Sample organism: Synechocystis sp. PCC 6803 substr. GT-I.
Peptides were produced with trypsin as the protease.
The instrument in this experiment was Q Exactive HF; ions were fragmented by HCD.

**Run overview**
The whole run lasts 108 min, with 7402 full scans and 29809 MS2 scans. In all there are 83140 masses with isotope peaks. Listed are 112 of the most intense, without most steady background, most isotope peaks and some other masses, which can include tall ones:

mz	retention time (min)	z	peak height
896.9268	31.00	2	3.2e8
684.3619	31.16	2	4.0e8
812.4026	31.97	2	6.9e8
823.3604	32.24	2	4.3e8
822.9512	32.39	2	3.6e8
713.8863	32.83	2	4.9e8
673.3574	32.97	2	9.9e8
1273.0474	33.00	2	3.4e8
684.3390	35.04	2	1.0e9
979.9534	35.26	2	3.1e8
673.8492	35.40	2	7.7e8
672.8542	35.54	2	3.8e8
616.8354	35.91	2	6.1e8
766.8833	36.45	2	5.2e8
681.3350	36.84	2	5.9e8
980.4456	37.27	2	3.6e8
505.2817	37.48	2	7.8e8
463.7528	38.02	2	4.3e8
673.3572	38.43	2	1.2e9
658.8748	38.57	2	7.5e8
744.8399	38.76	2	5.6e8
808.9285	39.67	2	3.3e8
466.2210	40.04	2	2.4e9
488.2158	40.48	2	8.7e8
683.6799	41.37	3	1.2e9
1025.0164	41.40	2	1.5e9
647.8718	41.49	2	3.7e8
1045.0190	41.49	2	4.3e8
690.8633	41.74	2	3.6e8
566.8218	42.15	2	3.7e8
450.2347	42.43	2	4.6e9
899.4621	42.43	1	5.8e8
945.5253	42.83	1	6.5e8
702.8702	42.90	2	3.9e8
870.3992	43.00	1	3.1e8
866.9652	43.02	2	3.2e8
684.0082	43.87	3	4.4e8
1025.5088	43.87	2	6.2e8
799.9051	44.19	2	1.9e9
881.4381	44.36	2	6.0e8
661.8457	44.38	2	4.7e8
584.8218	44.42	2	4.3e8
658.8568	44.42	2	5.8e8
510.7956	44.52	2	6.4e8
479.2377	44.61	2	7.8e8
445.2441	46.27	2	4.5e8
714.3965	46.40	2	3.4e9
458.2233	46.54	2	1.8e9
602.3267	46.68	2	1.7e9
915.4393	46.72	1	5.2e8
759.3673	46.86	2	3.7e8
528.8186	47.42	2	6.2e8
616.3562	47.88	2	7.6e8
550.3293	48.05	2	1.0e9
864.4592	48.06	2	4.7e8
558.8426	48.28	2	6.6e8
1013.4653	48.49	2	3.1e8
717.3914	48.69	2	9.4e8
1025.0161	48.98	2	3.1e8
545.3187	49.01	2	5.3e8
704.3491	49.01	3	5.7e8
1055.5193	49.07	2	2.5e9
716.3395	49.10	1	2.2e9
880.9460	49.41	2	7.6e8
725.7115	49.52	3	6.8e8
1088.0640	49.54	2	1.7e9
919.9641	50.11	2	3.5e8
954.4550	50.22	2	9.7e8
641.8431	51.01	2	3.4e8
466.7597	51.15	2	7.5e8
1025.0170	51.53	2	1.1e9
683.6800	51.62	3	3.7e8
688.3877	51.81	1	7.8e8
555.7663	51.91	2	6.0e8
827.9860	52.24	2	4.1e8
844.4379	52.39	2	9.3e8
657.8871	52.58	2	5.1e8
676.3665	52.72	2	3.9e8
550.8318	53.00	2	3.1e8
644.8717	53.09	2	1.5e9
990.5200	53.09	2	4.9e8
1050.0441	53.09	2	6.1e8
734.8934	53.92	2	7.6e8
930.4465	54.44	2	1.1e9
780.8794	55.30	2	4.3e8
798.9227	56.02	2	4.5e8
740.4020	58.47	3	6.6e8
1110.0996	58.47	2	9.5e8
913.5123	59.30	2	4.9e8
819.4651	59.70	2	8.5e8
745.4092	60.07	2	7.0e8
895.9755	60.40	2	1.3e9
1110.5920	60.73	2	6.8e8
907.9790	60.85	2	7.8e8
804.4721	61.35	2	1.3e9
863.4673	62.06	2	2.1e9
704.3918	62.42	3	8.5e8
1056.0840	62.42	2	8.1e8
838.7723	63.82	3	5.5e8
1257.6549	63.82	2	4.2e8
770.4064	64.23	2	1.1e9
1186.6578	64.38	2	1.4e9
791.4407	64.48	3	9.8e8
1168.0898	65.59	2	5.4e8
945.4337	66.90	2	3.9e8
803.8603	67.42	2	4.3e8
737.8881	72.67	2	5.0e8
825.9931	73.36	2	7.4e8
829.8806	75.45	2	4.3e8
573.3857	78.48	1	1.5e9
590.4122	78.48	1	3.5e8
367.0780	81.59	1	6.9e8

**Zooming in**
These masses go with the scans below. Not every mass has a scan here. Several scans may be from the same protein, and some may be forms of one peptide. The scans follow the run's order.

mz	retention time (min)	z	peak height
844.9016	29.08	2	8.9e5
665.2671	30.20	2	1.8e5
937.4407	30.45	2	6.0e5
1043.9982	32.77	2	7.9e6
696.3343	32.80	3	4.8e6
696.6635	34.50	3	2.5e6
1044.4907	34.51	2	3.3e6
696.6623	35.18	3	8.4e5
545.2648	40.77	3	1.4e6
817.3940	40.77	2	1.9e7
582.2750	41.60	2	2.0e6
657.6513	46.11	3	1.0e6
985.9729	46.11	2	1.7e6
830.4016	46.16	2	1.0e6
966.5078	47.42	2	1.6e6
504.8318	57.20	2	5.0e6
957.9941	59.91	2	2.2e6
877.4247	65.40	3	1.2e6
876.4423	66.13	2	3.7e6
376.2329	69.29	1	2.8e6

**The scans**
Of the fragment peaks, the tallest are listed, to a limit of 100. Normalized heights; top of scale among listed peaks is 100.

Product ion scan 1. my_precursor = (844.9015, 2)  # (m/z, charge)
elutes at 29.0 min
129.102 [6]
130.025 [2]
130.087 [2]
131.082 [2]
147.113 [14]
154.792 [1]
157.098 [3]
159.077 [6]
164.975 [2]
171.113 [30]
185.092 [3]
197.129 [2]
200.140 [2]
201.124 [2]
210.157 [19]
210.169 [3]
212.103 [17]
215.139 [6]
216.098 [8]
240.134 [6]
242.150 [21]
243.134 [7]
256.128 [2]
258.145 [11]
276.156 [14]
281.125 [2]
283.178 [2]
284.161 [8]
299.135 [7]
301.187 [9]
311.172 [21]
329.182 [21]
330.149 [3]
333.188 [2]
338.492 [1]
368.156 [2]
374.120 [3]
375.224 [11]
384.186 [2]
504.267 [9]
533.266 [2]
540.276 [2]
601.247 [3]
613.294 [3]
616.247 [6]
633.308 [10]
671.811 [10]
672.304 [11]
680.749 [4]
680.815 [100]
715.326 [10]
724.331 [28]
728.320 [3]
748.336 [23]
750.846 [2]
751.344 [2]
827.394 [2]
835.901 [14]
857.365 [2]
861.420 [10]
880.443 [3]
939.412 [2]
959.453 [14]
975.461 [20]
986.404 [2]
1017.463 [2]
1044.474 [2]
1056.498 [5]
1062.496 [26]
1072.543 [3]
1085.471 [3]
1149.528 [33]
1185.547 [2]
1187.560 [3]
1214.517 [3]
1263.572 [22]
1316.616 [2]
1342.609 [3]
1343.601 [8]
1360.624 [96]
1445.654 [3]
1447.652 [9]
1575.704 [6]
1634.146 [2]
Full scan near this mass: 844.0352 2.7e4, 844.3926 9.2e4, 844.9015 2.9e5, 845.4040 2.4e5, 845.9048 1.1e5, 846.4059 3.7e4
Interpreted peaks:
147.113: y1 +K
276.156: y2 +E
375.224: y3 +V
504.267: y4 +E
633.308: y5 +E
748.336: y6 +D
861.420: y7 +I
975.461: y8 +N
1062.496: y9 +S
1149.528: y10 +S
1263.572: y11 +N
1360.624: y12 +P
680.815: y12²⁺
1447.652: y13 +S
724.331: y13²⁺
1575.704: y15 +GA
171.113: b2 +IG
242.150: b3 +A
329.182: b4 +S
540.276: b6 +PN
1056.498: b11
1185.547: b12 +E
129.102: y1-H2O
130.087: y1-NH3
258.145: y2-H2O
1342.609: y12-H2O
1343.601: y12-NH3
671.811: y12-H2O²⁺
672.304: y12-NH3²⁺
715.326: y13-H2O²⁺
750.846: y14-H2O²⁺
751.344: y14-NH3²⁺
311.172: b4-H2O
301.187: a4
835.901: p-H2O²⁺
131.082: int. AS-CO
157.098: int. SP-CO
159.077: int. AS
185.092: int. SP
212.103: int. PN
216.098: int. GAS
256.128: int. ASP
281.125: int. SPN-H2O
299.135: int. SPN
374.120: int. DEE
613.294: int. PNSSNI
Suggested sequence: IGASPNSSNIDEEVEK
Conf.: firm
From: Phosphomethylpyrimidine synthase (thiC, Q55894)

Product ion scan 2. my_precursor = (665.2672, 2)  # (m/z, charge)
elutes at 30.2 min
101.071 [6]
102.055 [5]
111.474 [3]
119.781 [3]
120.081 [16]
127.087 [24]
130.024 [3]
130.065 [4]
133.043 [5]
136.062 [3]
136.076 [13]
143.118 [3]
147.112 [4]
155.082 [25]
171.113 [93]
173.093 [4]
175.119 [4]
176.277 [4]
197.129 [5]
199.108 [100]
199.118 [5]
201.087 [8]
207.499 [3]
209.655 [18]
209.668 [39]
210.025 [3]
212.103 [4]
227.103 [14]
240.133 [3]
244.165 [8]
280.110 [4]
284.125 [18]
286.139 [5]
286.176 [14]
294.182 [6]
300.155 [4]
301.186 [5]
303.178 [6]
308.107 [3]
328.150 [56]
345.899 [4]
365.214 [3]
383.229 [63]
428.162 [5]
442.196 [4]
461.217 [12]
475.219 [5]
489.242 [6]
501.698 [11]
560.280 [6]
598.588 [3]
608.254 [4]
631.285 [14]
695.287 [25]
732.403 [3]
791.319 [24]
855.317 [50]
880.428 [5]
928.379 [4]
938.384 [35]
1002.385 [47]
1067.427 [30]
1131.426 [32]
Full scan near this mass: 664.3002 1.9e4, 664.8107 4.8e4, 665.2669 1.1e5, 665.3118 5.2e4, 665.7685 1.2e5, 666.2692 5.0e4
Interpreted peaks:
147.112: y1 +K
244.165: y2 +P
301.186: y3 +G
461.217: y4 +C(cam)
608.254: y5 +M(ox)
695.287: y6 +S
855.317: y7 +C(cam)
428.162: y7²⁺
1002.385: y8 +F
501.698: y8²⁺
1131.426: y9 +E
199.108: b2 +(+26)-TA
328.150: b3 +E
475.219: b4 +F
631.285: y6-CH4SO
791.319: y7-CH4SO
938.384: y8-CH4SO
1067.427: y9-CH4SO
171.113: a2
300.155: a3
127.087: int. GP-CO
155.082: int. GP
173.093: int. AE-CO
201.087: int. AE
280.110: int. FC(cam)-CO
308.107: int. FC(cam)
102.055: imm. E
120.081: imm. F
133.043: imm. C(cam)
Suggested sequence: (+26)-TAEFC(cam)SM(ox)C(cam)GPK
Conf.: fair
From: Phosphomethylpyrimidine synthase (thiC, Q55894), if the peptide is right

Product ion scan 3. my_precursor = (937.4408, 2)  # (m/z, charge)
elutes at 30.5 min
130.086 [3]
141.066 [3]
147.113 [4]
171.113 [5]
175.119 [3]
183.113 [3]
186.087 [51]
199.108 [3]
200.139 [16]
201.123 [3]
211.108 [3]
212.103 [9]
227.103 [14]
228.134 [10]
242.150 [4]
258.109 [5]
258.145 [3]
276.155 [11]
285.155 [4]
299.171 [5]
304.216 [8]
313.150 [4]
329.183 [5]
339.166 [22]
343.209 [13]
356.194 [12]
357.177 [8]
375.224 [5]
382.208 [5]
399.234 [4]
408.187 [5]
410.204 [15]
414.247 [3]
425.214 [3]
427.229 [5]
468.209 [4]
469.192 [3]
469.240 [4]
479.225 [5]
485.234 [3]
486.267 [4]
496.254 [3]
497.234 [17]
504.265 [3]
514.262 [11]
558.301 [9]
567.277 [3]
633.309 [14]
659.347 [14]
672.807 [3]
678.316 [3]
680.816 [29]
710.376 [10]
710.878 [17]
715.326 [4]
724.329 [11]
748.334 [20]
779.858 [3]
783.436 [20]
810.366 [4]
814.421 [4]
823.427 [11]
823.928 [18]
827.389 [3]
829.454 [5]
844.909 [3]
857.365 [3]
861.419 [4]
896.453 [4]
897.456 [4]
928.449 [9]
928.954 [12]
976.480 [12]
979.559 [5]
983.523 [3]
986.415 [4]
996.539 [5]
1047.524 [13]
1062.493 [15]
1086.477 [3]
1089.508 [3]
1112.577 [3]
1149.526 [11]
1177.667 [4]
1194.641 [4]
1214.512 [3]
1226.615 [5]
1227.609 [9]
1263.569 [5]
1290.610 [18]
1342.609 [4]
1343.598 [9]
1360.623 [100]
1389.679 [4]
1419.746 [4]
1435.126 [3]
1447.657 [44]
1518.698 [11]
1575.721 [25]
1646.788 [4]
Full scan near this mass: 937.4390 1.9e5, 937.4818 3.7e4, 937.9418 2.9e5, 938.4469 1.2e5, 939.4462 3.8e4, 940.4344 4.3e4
Compared with scan 1, this peptide measures about 185.08 Da heavier. Recurring here: scan 1's y9, y10, y11, y12, y12²⁺, y13, y13²⁺ and y15. Shifted by that mass: scan 1's b2 to 356.194 (b4 here), b3 to 427.229 (b5 here), b4 to 514.262 (b6 here).
Interpreted peaks:
147.113: y1 +K
276.155: y2 +E
375.224: y3 +V
504.265: y4 +E
633.309: y5 +E
748.334: y6 +D
861.419: y7 +I
1062.493: y9 +SN
1149.526: y10 +S
1263.569: y11 +N
1360.623: y12 +P
680.816: y12²⁺
1447.657: y13 +S
724.329: y13²⁺
1518.698: y14 +A
1575.721: y15 +G
844.909: y16²⁺ +I
186.087: b2 +AN
299.171: b3 +I
356.194: b4 +G
427.229: b5 +A
514.262: b6 +S
130.086: y1-NH3
258.145: y2-H2O
1342.609: y12-H2O
1343.598: y12-NH3
715.326: y13-H2O²⁺
339.166: b4-NH3
410.204: b5-NH3
496.254: b6-H2O
497.234: b6-NH3
399.234: a5
486.267: a6
171.113: int. IG
200.139: int. NI-CO
212.103: int. PN
228.134: int. NI
242.150: int. IGA
285.155: int. NIG
313.150: int. GASP
329.183: int. IGAS
Suggested sequence: ANIGASPNSSNIDEEVEK
Conf.: firm
From: Phosphomethylpyrimidine synthase (thiC, Q55894)

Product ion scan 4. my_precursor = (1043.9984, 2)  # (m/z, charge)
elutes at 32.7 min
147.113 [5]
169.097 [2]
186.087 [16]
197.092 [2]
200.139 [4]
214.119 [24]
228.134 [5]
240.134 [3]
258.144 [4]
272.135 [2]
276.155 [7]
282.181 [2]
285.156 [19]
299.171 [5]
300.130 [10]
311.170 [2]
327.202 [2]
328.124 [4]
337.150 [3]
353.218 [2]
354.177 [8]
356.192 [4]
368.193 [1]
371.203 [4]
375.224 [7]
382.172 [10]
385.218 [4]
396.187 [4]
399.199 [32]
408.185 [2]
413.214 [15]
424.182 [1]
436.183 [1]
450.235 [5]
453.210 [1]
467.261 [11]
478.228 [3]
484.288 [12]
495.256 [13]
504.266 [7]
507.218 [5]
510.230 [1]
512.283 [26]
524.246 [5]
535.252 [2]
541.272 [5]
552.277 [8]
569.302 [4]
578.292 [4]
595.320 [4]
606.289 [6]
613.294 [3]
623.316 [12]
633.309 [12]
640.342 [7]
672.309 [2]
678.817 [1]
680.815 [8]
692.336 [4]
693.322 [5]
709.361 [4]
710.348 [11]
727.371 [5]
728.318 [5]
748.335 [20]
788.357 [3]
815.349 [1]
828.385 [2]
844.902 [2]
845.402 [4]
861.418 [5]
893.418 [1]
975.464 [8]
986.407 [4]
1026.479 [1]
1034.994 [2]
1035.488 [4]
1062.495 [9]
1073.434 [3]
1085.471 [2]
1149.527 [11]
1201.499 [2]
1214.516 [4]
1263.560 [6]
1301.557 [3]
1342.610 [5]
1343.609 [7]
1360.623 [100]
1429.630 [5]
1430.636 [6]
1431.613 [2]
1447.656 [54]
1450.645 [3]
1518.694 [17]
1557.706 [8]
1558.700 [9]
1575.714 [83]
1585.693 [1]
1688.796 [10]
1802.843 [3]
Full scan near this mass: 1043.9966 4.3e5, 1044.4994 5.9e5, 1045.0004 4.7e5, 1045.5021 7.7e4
Relative to scan 3, this peptide measures about 213.12 Da heavier. The peaks in common include that scan's y10, y11, y12, y12²⁺, y13, y14, y15 and y16²⁺. Moved by the same mass: that scan's b2 to 399.199 (b4 here), b3 to 512.283 (b5 here), b4 to 569.302 (b6 here), b5 to 640.342 (b7 here), b6 to 727.371 (b8 here).
Interpreted peaks:
147.113: y1 +K
276.155: y2 +E
375.224: y3 +V
504.266: y4 +E
633.309: y5 +E
748.335: y6 +D
861.418: y7 +I
975.464: y8 +N
1062.495: y9 +S
1149.527: y10 +S
1263.560: y11 +N
1360.623: y12 +P
680.815: y12²⁺
1447.656: y13 +S
1518.694: y14 +A
1575.714: y15 +G
788.357: y15²⁺
1688.796: y16 +I
844.902: y16²⁺
1802.843: y17 +N
214.119: b2 +VN
285.156: b3 +A
399.199: b4 +N
512.283: b5 +I
569.302: b6 +G
640.342: b7 +A
727.371: b8 +S
258.144: y2-H2O
1342.610: y12-H2O
1430.636: y13-NH3
1557.706: y15-H2O
1558.700: y15-NH3
893.418: y17-NH3²⁺
197.092: b2-NH3
382.172: b4-NH3
495.256: b5-NH3
552.277: b6-NH3
623.316: b7-NH3
709.361: b8-H2O
710.348: b8-NH3
371.203: a4
484.288: a5
1034.994: p-H2O²⁺
1035.488: p-NH3²⁺
186.087: int. NA
200.139: int. NI-CO
228.134: int. NI
299.171: int. ANI
300.130: int. NAN
356.192: int. ANIG
413.214: int. NANI
613.294: int. PNSSNI
1343.609: y12-H2O iso1
Suggested sequence: VNANIGASPNSSNIDEEVEK
Conf.: firm
From: Phosphomethylpyrimidine synthase (thiC, Q55894)

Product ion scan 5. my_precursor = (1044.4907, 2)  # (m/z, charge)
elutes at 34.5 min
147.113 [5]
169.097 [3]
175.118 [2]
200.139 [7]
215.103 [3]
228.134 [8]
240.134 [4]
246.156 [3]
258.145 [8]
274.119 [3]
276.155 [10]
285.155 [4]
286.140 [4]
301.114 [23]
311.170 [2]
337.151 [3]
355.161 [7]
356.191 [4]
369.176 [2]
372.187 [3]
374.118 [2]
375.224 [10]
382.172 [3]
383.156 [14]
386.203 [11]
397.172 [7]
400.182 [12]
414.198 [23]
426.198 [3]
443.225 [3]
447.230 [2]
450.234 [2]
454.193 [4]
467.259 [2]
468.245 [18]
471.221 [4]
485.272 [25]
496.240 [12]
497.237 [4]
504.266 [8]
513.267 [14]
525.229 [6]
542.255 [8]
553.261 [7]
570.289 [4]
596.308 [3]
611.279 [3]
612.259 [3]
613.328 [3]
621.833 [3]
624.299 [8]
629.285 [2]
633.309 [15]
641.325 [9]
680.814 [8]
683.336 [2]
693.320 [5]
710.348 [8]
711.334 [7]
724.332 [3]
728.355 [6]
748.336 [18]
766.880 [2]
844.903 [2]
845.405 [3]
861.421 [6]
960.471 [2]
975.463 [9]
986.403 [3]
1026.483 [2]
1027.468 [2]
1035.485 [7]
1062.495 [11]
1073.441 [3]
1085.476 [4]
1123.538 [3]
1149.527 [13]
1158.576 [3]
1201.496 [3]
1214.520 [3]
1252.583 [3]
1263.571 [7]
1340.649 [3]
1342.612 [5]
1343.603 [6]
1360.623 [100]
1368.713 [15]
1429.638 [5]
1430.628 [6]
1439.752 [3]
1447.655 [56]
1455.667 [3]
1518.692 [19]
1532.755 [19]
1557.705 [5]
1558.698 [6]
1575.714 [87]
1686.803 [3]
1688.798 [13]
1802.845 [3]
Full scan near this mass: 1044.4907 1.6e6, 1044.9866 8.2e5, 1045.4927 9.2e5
Relative to scan 4, this peptide measures about 0.98 Da heavier. Shared peaks include that scan's y12, y12²⁺, y13, y14, y15, y16, y16²⁺ and y17. Shifted by that mass: that scan's b2 to 215.103, b3 to 286.140, b4 to 400.182, b5 to 513.267, b6 to 570.289.
Interpreted peaks:
147.113: y1 +K
276.155: y2 +E
375.224: y3 +V
504.266: y4 +E
633.309: y5 +E
748.336: y6 +D
861.421: y7 +I
975.463: y8 +N
1062.495: y9 +S
1149.527: y10 +S
1263.571: y11 +N
1360.623: y12 +P
680.814: y12²⁺
1447.655: y13 +S
724.332: y13²⁺
1518.692: y14 +A
1575.714: y15 +G
1688.798: y16 +I
844.903: y16²⁺
1802.845: y17 +N
215.103: b2 +VN(deam)
286.140: b3 +A
400.182: b4 +N
513.267: b5 +I
570.289: b6 +G
641.325: b7 +A
728.355: b8 +S
1026.483: b11 +PNS
1340.649: b14 +SNI
1455.667: b15 +D
1342.612: y12-H2O
1343.603: y12-NH3
1429.638: y13-H2O
1430.628: y13-NH3
1557.705: y15-H2O
1558.698: y15-NH3
382.172: b4-H2O
383.156: b4-NH3
496.240: b5-NH3
553.261: b6-NH3
624.299: b7-NH3
710.348: b8-H2O
711.334: b8-NH3
258.145: a3
372.187: a4
485.272: a5
613.328: a7
1035.485: p-H2O²⁺
200.139: int. NI-CO
228.134: int. NI
285.155: int. NIG
301.114: int. N(deam)AN
356.191: int. ANIG
374.118: int. DEE
414.198: int. N(deam)ANI
845.405: y16²⁺ iso1
Suggested sequence: VN(deam)ANIGASPNSSNIDEEVEK
Conf.: firm
From: Phosphomethylpyrimidine synthase (thiC, Q55894)

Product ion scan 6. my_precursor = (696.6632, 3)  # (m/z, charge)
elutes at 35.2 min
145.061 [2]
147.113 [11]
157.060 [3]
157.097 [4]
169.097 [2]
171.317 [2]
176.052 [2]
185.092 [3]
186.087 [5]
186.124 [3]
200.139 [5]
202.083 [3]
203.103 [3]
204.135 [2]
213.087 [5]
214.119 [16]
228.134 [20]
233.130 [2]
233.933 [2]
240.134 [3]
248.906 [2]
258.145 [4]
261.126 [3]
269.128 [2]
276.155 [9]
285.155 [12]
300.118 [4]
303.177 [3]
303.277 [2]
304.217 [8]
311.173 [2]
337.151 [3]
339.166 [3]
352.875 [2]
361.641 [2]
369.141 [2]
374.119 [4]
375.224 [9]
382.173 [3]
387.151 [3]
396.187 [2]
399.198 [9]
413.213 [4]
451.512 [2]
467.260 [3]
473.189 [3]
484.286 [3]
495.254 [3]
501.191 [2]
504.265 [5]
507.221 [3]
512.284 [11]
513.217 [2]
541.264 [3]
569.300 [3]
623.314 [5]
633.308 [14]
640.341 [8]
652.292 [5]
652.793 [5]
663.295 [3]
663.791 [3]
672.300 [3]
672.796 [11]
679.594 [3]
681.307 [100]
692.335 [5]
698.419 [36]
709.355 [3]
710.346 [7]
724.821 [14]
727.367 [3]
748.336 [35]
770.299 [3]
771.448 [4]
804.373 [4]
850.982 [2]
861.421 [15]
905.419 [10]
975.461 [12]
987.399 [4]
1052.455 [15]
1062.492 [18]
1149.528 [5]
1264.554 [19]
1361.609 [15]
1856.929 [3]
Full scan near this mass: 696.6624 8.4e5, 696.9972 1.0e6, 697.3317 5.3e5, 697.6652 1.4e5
Same neutral mass as scan 5, in a different charge state. A modification may sit on another residue here, which would move the fragments between the two sites. Recurring here: that scan's y3, y4, y5, y6, y7, y8, y9 and y10.
Interpreted peaks:
147.113: y1 +K
276.155: y2 +E
375.224: y3 +V
504.265: y4 +E
633.308: y5 +E
748.336: y6 +D
861.421: y7 +I
975.461: y8 +N
1062.492: y9 +S
1149.528: y10 +S
1264.554: y11 +N(deam)
1361.609: y12 +P
681.307: y12²⁺
724.821: y13²⁺ +S
214.119: b2 +VN
285.155: b3 +A
399.198: b4 +N
512.284: b5 +I
569.300: b6 +G
640.341: b7 +A
727.367: b8 +S
258.145: y2-H2O
672.300: y12-H2O²⁺
672.796: y12-NH3²⁺
382.173: b4-NH3
495.254: b5-NH3
623.314: b7-NH3
709.355: b8-H2O
710.346: b8-NH3
186.124: a2
484.286: a5
157.097: int. SP-CO
185.092: int. SP
186.087: int. NA
200.139: int. NI-CO
202.083: int. SN
213.087: int. PN(deam)
228.134: int. NI
300.118: int. SPN(deam)
374.119: int. DEE
387.151: int. SPN(deam)S
413.213: int. NANI
473.189: int. DEEV
501.191: int. PN(deam)SSN
Suggested sequence: VNANIGASPN(deam)SSNIDEEVEK
Conf.: firm
From: Phosphomethylpyrimidine synthase (thiC, Q55894)

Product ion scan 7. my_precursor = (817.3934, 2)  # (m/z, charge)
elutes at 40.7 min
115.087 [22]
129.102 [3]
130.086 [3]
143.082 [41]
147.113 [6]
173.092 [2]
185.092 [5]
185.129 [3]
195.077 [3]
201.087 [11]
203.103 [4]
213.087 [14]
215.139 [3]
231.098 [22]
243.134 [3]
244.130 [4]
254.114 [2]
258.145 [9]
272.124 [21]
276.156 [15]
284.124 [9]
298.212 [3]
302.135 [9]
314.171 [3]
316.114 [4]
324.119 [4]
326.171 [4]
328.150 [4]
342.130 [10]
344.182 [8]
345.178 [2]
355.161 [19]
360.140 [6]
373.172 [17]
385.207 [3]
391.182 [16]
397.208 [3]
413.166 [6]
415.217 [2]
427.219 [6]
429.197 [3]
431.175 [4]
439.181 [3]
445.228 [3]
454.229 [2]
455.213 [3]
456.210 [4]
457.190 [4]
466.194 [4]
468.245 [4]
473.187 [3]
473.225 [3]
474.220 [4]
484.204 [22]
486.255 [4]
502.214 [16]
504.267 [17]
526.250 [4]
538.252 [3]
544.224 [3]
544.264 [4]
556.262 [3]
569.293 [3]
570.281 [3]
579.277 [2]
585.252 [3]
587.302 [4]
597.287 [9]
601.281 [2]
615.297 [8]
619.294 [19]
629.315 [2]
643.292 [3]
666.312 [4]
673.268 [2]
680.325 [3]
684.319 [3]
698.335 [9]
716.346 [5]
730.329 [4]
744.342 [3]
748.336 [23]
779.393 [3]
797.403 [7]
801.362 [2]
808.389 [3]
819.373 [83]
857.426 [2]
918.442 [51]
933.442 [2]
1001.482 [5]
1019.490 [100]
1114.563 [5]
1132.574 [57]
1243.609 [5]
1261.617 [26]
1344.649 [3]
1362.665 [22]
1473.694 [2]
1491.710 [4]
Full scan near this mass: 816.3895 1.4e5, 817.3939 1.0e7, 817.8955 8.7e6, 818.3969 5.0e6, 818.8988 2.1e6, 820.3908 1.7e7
Interpreted peaks:
147.113: y1 +K
276.156: y2 +E
391.182: y3 +D
504.267: y4 +L
619.294: y5 +D
748.336: y6 +E
819.373: y7 +A
918.442: y8 +V
1019.490: y9 +T
1132.574: y10 +L
1261.617: y11 +E
1362.665: y12 +T
1491.710: y13 +E
143.082: b2 +AA
272.124: b3 +E
373.172: b4 +T
502.214: b5 +E
615.297: b6 +L
716.346: b7 +T
1243.609: b12
129.102: y1-H2O
130.086: y1-NH3
258.145: y2-H2O
486.255: y4-H2O
601.281: y5-H2O
730.329: y6-H2O
801.362: y7-H2O
1001.482: y9-H2O
1114.563: y10-H2O
1344.649: y12-H2O
1473.694: y13-H2O
254.114: b3-H2O
355.161: b4-H2O
484.204: b5-H2O
597.287: b6-H2O
698.335: b7-H2O
797.403: b8-H2O
115.087: a2
244.130: a3
345.178: a4
474.220: a5
587.302: a6
808.389: p-H2O²⁺
173.092: int. AE-CO
201.087: int. AE
203.103: int. ET-CO
213.087: int. ET-H2O
215.139: int. LT
231.098: int. ET
243.134: int. EL
284.124: int. AET-H2O
302.135: int. AET
316.114: int. AED
326.171: int. TEL-H2O
342.130: int. ETE-H2O
344.182: int. TEL
360.140: int. ETE
429.197: int. AEDL
431.175: int. AETE
445.228: int. TELT
473.187: int. EDLD
473.225: int. ETEL
Suggested sequence: AAETELTVAEDLDEK
Conf.: firm
From: Ssl0467 protein (ssl0467, P73875)

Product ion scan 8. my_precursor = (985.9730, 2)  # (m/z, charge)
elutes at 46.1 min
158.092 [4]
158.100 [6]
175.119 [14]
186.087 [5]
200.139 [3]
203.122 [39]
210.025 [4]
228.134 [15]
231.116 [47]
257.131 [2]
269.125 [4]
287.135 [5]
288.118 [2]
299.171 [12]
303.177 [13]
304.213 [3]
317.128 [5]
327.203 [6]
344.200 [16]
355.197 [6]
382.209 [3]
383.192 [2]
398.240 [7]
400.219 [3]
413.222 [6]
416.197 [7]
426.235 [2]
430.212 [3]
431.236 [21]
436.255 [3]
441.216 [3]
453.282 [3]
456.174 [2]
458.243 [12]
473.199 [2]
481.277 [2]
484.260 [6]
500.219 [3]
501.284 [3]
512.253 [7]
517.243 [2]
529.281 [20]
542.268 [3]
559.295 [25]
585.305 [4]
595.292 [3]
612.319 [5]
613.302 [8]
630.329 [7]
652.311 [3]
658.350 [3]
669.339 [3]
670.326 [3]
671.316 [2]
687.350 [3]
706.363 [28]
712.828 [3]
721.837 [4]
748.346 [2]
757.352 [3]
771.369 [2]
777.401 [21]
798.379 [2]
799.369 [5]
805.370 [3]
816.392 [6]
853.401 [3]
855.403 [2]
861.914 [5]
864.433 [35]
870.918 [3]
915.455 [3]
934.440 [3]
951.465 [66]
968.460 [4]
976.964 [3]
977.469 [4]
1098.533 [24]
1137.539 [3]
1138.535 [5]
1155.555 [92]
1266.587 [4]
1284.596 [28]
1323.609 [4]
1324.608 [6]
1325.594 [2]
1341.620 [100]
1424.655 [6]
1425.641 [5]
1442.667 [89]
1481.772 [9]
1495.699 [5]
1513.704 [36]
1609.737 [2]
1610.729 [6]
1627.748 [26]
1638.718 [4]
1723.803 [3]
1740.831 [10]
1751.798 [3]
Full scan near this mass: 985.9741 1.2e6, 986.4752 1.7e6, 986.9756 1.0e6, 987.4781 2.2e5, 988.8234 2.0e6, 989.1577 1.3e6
Interpreted peaks:
175.119: y1 +R
303.177: y2 +Q
431.236: y3 +Q
559.295: y4 +Q
706.363: y5 +F
777.401: y6 +A
864.433: y7 +S
951.465: y8 +S
1098.533: y9 +F
1155.555: y10 +G
1284.596: y11 +E
1341.620: y12 +G
671.316: y12²⁺
1442.667: y13 +T
721.837: y13²⁺
1513.704: y14 +A
757.352: y14²⁺
1627.748: y15 +N
1740.831: y16 +L
870.918: y16²⁺
231.116: b2 +MV
344.200: b3 +L
458.243: b4 +N
529.281: b5 +A
630.329: b6 +T
687.350: b7 +G
816.392: b8 +E
158.092: y1-NH3
542.268: y4-NH3
934.440: y8-NH3
1137.539: y10-H2O
1138.535: y10-NH3
1266.587: y11-H2O
1323.609: y12-H2O
1424.655: y13-H2O
1425.641: y13-NH3
712.828: y13-H2O²⁺
1495.699: y14-H2O
748.346: y14-H2O²⁺
1609.737: y15-H2O
1610.729: y15-NH3
805.370: y15-H2O²⁺
1723.803: y16-NH3
861.914: y16-H2O²⁺
441.216: b4-NH3
512.253: b5-NH3
612.319: b6-H2O
613.302: b6-NH3
669.339: b7-H2O
670.326: b7-NH3
798.379: b8-H2O
799.369: b8-NH3
855.403: b9-H2O
203.122: a2
501.284: a5
976.964: p-H2O²⁺
977.469: p-NH3²⁺
186.087: int. NA
200.139: int. LN-CO
228.134: int. LN
269.125: int. NAT-H2O
287.135: int. NAT
288.118: int. TGE
299.171: int. LNA
327.203: int. VLN
398.240: int. VLNA
400.219: int. LNAT
1324.608: y12-H2O iso1
Suggested sequence: MVLNATGEGFSSAFQQQR
Conf.: firm
From: Slr0280 protein (slr0280, P74396)

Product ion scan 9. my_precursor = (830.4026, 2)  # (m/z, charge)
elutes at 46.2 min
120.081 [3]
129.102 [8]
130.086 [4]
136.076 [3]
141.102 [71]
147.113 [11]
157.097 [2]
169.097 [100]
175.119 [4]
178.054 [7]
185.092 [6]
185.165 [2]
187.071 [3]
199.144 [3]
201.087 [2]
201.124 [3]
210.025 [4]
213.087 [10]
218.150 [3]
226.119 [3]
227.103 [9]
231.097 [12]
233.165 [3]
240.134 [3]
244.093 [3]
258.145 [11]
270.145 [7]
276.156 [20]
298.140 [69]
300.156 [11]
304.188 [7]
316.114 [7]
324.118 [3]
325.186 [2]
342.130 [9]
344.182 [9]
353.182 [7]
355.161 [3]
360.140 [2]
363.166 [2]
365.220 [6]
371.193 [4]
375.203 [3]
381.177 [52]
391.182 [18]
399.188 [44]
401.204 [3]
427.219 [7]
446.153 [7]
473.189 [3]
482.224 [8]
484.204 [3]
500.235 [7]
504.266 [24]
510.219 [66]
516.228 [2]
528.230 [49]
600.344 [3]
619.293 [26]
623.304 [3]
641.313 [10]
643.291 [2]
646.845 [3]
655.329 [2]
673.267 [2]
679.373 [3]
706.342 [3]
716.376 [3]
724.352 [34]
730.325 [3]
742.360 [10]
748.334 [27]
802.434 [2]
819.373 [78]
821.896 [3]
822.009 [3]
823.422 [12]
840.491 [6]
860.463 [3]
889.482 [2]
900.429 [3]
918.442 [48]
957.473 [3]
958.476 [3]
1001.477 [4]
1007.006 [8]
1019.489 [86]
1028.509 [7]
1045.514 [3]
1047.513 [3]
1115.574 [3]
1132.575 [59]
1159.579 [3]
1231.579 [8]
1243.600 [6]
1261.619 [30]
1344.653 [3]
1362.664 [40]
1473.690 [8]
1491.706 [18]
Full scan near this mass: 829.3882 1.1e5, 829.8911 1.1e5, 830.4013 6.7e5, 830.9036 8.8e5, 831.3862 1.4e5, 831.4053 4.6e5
Against scan 7, the neutral mass is about 26.02 Da heavier. Shared peaks include that scan's y6, y7, y8, y9, y10, y11, y12 and y13. Shifted by that mass: scan 7's b2 to 169.097, b3 to 298.140, b4 to 399.188, b5 to 528.230, b6 to 641.313.
Interpreted peaks:
147.113: y1 +K
276.156: y2 +E
391.182: y3 +D
504.266: y4 +L
619.293: y5 +D
748.334: y6 +E
819.373: y7 +A
918.442: y8 +V
1019.489: y9 +T
1132.575: y10 +L
1261.619: y11 +E
1362.664: y12 +T
1491.706: y13 +E
169.097: b2 +(+26)-AA
298.140: b3 +E
399.188: b4 +T
528.230: b5 +E
641.313: b6 +L
742.360: b7 +T
129.102: y1-H2O
130.086: y1-NH3
258.145: y2-H2O
730.325: y6-H2O
900.429: y8-H2O
1001.477: y9-H2O
1243.600: y11-H2O
1344.653: y12-H2O
1473.690: y13-H2O
381.177: b4-H2O
510.219: b5-H2O
623.304: b6-H2O
724.352: b7-H2O
823.422: b8-H2O
141.102: a2
270.145: a3
371.193: a4
500.235: a5
821.896: p-NH3²⁺
201.087: int. AE
201.124: int. TV
213.087: int. ET-H2O
231.097: int. ET
300.156: int. VAE
316.114: int. AED
342.130: int. ETE-H2O
344.182: int. TEL
360.140: int. ETE
401.204: int. TVAE
473.189: int. EDLD
Suggested sequence: (+26)-AAETELTVAEDLDEK
Conf.: good
From: Ssl0467 protein (ssl0467, P73875)

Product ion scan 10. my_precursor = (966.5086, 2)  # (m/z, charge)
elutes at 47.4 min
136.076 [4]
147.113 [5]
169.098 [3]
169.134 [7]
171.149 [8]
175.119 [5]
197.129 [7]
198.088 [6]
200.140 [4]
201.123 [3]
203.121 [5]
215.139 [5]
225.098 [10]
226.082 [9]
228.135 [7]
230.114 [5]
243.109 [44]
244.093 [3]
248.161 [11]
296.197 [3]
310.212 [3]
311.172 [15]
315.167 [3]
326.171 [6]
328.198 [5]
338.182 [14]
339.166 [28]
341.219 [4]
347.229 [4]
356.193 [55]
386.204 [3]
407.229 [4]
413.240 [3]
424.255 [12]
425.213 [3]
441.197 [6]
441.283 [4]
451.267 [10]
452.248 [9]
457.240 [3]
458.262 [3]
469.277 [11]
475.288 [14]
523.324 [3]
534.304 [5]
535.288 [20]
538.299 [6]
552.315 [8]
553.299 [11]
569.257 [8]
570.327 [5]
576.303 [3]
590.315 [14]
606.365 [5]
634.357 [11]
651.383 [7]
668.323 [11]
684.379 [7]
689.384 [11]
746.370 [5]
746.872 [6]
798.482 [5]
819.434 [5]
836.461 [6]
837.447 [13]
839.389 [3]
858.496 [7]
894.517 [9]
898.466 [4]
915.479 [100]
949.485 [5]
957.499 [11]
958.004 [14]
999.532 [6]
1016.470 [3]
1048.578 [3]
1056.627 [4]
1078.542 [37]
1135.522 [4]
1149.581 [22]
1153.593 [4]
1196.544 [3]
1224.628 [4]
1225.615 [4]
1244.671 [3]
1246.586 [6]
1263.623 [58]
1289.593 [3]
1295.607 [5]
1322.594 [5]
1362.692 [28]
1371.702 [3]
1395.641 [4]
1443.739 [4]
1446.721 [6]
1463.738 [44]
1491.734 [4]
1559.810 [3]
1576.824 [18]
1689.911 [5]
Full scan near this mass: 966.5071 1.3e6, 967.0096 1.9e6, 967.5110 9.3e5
Interpreted peaks:
147.113: y1 +K
248.161: y2 +T
347.229: y3 +V
475.288: y4 +Q
590.315: y5 +D
689.384: y6 +V
915.479: y8 +PE
1078.542: y9 +Y
1149.581: y10 +A
1263.623: y11 +N
1362.692: y12 +V
1463.738: y13 +T
1576.824: y14 +L
1689.911: y15 +L
243.109: b2 +QN
356.193: b3 +L
469.277: b4 +L
570.327: b5 +T
458.262: y4-NH3
1246.586: y11-NH3
1446.721: y13-NH3
1559.810: y14-NH3
225.098: b2-H2O
226.082: b2-NH3
338.182: b3-H2O
339.166: b3-NH3
451.267: b4-H2O
452.248: b4-NH3
552.315: b5-H2O
553.299: b5-NH3
651.383: b6-H2O
836.461: b8-H2O
837.447: b8-NH3
999.532: b9-H2O
1225.615: b11-H2O
328.198: a3
441.283: a4
957.499: p-H2O²⁺
958.004: p-NH3²⁺
197.129: int. LT-H2O
200.140: int. NL-CO
201.123: int. TV
215.139: int. LT
228.135: int. NL
244.093: int. DQ
315.167: int. TVN
326.171: int. PEV
341.219: int. NLL
386.204: int. TVNA
441.197: int. PEVD
569.257: int. PEVDQ
668.323: int. PEVDQV
136.076: imm. Y
Suggested sequence: QNLLTVNAYPEVDQVTK
Conf.: firm
From: Adenylate kinase 2 (adk2, P72641)

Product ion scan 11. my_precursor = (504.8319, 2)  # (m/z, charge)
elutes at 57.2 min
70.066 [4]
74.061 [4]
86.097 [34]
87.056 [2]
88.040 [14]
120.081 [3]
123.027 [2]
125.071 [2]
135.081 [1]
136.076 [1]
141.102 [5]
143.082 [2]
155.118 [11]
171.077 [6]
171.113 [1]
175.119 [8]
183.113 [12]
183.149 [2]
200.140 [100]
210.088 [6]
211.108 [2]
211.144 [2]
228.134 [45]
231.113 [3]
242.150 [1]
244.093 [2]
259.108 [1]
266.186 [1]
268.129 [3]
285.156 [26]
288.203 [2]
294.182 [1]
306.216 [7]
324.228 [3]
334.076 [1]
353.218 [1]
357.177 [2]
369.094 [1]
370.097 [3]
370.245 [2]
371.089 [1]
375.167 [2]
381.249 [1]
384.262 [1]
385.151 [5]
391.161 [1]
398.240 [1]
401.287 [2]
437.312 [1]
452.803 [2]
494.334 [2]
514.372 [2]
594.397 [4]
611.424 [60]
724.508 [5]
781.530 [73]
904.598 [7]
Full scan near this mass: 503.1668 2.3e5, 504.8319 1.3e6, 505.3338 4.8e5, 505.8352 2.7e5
Interpreted peaks:
175.119: y1 +R
288.203: y2 +L
401.287: y3 +L
514.372: y4 +L
611.424: y5 +P
306.216: y5²⁺
724.508: y6 +L
781.530: y7 +G
228.134: b2 +NI
285.156: b3 +G
398.240: b4 +L
384.262: y3-NH3
594.397: y5-NH3
211.108: b2-NH3
268.129: b3-NH3
87.056: a1
200.140: a2
370.245: a4
171.113: int. IG
183.149: int. LP-CO
211.144: int. LP
324.228: int. LPL
381.249: int. IGLP
437.312: int. LPLL
70.066: imm. P
86.097: imm. L/I
Suggested sequence: NIGLPLLLR
Conf.: firm
From: Biosynthetic arginine decarboxylase 1 (speA1, P74576)

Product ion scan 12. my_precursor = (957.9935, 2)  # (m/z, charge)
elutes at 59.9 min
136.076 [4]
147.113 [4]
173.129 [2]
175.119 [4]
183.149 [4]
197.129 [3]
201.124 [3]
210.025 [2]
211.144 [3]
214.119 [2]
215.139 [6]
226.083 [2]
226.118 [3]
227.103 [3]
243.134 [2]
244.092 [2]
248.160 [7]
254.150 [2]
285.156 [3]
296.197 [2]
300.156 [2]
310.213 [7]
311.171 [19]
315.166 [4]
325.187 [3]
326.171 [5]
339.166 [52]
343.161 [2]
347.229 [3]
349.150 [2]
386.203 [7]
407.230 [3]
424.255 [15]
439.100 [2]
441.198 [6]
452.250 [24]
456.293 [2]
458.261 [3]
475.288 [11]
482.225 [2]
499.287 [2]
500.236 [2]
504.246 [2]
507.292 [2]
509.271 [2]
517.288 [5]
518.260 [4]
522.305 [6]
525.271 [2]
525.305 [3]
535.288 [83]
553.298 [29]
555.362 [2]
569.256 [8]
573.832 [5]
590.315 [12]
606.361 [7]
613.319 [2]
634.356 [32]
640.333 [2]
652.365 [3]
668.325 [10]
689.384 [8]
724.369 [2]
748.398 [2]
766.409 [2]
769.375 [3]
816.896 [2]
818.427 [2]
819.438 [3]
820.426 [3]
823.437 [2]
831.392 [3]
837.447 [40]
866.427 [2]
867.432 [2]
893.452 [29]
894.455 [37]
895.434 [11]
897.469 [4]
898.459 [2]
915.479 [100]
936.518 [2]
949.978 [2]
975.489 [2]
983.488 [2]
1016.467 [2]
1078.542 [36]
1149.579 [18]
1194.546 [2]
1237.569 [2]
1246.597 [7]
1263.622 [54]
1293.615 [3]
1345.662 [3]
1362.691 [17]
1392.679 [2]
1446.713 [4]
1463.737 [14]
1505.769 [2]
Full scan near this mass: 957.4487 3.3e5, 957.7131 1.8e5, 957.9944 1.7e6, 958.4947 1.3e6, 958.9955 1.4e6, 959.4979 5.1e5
Relative to scan 10, this peptide measures about 17.03 Da lighter. Recurring here: that scan's y5, y6, y8, y9, y10, y11, y12 and y13. Moved by the same mass: that scan's b2 to 226.083, b3 to 339.166, b4 to 452.250, b5 to 553.298.
Interpreted peaks:
147.113: y1 +K
248.160: y2 +T
347.229: y3 +V
475.288: y4 +Q
590.315: y5 +D
689.384: y6 +V
818.427: y7 +E
915.479: y8 +P
1078.542: y9 +Y
1149.579: y10 +A
1263.622: y11 +N
1362.691: y12 +V
1463.737: y13 +T
226.083: b2 +(pyro)-QN
339.166: b3 +L
452.250: b4 +L
553.298: b5 +T
652.365: b6 +V
766.409: b7 +N
837.447: b8 +A
458.261: y4-NH3
897.469: y8-H2O
898.459: y8-NH3
1246.597: y11-NH3
1345.662: y12-NH3
1446.713: y13-NH3
535.288: b5-H2O
634.356: b6-H2O
748.398: b7-H2O
819.438: b8-H2O
820.426: b8-NH3
983.488: b9-NH3
311.171: a3
424.255: a4
525.305: a5
173.129: int. TV-CO
197.129: int. LT-H2O
201.124: int. TV
214.119: int. VN
215.139: int. LT
227.103: int. PE
244.092: int. DQ
285.156: int. VNA
315.166: int. TVN
326.171: int. PEV
343.161: int. VDQ
349.150: int. NAY
386.203: int. TVNA
441.198: int. PEVD
569.256: int. PEVDQ
668.325: int. PEVDQV
136.076: imm. Y
Suggested sequence: (pyro)-QNLLTVNAYPEVDQVTK
Conf.: firm
From: Adenylate kinase 2 (adk2, P72641)

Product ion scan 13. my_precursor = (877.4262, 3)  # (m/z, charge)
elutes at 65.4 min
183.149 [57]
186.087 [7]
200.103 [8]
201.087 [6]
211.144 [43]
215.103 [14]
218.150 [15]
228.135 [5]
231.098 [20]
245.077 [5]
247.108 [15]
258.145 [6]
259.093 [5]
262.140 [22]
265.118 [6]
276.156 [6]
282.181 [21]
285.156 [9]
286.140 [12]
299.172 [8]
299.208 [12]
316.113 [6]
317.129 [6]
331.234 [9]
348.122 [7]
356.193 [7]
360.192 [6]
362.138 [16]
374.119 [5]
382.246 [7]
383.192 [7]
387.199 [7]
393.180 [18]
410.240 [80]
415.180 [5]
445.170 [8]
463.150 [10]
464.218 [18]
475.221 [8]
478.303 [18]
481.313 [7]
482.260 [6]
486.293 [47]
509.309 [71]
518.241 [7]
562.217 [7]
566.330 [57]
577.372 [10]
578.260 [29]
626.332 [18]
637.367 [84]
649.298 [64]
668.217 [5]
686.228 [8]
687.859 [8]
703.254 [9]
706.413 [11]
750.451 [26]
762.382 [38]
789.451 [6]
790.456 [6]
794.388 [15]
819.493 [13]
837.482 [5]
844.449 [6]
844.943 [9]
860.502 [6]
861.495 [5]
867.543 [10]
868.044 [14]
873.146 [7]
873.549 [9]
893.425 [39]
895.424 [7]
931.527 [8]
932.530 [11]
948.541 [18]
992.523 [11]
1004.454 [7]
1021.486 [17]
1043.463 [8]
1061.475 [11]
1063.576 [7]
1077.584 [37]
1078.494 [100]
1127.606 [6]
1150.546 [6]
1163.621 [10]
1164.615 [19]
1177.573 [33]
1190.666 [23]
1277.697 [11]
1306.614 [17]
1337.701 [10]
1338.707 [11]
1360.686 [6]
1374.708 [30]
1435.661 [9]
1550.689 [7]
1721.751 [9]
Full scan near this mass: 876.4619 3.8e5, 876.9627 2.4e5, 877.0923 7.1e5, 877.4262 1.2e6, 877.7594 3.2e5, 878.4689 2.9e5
Interpreted peaks:
218.150: y2 +AK
331.234: y3 +L
478.303: y4 +F
577.372: y5 +V
706.413: y6 +E
819.493: y7 +L
948.541: y8 +E
1077.584: y9 +E
1190.666: y10 +L
Suggested sequence: FC(cam)PMQ(deam)TKVDAEMLEELEVFLAK via the M+1 peak
Conf.: good
From: Phosphomethylpyrimidine synthase (thiC, Q55894)

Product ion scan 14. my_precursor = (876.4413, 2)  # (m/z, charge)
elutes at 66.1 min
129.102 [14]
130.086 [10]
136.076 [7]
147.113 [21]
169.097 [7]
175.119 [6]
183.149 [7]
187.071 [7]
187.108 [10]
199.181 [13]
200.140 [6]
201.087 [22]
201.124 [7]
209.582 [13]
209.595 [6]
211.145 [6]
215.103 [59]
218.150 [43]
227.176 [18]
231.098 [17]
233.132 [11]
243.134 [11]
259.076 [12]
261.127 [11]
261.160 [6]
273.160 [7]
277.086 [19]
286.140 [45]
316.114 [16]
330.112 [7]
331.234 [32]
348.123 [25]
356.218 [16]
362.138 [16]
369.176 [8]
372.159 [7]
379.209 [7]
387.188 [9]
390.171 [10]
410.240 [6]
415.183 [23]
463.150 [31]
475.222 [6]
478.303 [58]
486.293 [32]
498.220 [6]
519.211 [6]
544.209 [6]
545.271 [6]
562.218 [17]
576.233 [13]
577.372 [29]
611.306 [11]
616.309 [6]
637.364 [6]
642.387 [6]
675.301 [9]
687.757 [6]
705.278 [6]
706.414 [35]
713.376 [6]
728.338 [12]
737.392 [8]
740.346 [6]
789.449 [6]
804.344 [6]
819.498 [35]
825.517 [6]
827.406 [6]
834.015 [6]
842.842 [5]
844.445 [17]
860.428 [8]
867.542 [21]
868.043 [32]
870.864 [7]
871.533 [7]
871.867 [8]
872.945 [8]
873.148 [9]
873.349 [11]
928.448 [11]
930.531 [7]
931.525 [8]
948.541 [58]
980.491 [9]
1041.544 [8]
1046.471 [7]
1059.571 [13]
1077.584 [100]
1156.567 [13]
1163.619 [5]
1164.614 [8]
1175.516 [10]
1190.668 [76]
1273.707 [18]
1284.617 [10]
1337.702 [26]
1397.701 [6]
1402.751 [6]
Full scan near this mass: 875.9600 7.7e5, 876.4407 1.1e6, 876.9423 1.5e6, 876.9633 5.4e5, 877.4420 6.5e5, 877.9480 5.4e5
Interpreted peaks:
147.113: y1 +K
218.150: y2 +A
331.234: y3 +L
478.303: y4 +F
577.372: y5 +V
706.414: y6 +E
819.498: y7 +L
948.541: y8 +E
1077.584: y9 +E
1190.668: y10 +L
1337.702: y11 +M(ox)
215.103: b2 +VD
286.140: b3 +A
415.183: b4 +E
562.218: b5 +M(ox)
675.301: b6 +L
804.344: b7 +E
1046.471: b9 +EL
1175.516: b10 +E
129.102: y1-H2O
130.086: y1-NH3
200.140: y2-H2O
201.124: y2-NH3
930.531: y8-H2O
1059.571: y9-H2O
1273.707: y11-CH4SO
1402.751: y12-CH4SO
498.220: b5-CH4SO
544.209: b5-H2O
611.306: b6-CH4SO
740.346: b7-CH4SO
187.108: a2
387.188: a4
844.445: p-CH4SO²⁺
187.071: int. DA
201.087: int. AE
233.132: int. M(ox)L-CO
243.134: int. LE
259.076: int. EM(ox)-H2O
261.127: int. M(ox)L
261.160: int. FL
277.086: int. EM(ox)
316.114: int. DAE
330.112: int. AEM(ox)-H2O
348.123: int. AEM(ox)
372.159: int. EM(ox)L-H2O
390.171: int. EM(ox)L
463.150: int. DAEM(ox)
519.211: int. EM(ox)LE
Suggested sequence: VDAEM(ox)LEELEVFLAK
Conf.: firm
From: Phosphomethylpyrimidine synthase (thiC, Q55894)
Further peaks fit a co-eluting peptide: ILEIQDLTVSFDGFR (2+, m/z 876.96): y1 175.119, b2 227.176, b3 356.218, y3 379.209, y6 728.338, y7 827.406, y8 928.448, y9 1041.544, y10 1156.567, y11 1284.617, y12 1397.701

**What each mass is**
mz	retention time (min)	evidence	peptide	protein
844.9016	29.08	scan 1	IGASPNSSNIDEEVEK	thiC
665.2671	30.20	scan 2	(+26)-TAEFC(cam)SM(ox)C(cam)GPK (uncertain)	thiC, if the peptide is right
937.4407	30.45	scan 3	ANIGASPNSSNIDEEVEK	thiC
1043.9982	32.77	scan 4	VNANIGASPNSSNIDEEVEK	thiC
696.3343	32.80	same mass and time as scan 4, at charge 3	VNANIGASPNSSNIDEEVEK	thiC
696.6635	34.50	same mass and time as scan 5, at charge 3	VN(deam)ANIGASPNSSNIDEEVEK	thiC
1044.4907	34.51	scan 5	VN(deam)ANIGASPNSSNIDEEVEK	thiC
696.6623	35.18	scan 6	VNANIGASPN(deam)SSNIDEEVEK	thiC
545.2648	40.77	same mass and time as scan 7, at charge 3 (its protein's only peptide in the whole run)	AAETELTVAEDLDEK	Ssl0467 protein (P73875) (rests on one peptide)
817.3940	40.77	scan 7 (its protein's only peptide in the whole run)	AAETELTVAEDLDEK	Ssl0467 protein (P73875) (rests on one peptide)
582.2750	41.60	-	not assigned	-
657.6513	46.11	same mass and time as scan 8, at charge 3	MVLNATGEGFSSAFQQQR	Slr0280 protein (P74396)
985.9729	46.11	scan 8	MVLNATGEGFSSAFQQQR	Slr0280 protein (P74396)
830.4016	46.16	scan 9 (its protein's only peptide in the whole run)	(+26)-AAETELTVAEDLDEK	Ssl0467 protein (P73875) (rests on one peptide)
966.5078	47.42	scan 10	QNLLTVNAYPEVDQVTK	adk2
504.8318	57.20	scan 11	NIGLPLLLR	speA1
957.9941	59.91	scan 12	(pyro)-QNLLTVNAYPEVDQVTK	adk2
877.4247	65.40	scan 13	FC(cam)PMQ(deam)TKVDAEMLEELEVFLAK via the M+1 peak	thiC
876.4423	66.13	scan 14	VDAEM(ox)LEELEVFLAK	thiC
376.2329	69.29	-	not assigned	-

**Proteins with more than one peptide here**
- Scans 1, 3, 4, 5, 6, 13 and 14: 5 peptides of Phosphomethylpyrimidine synthase (thiC, Q55894). These scans cover residues 77-96 and 430-451 of its 459 residues. Scan 2 may belong here too.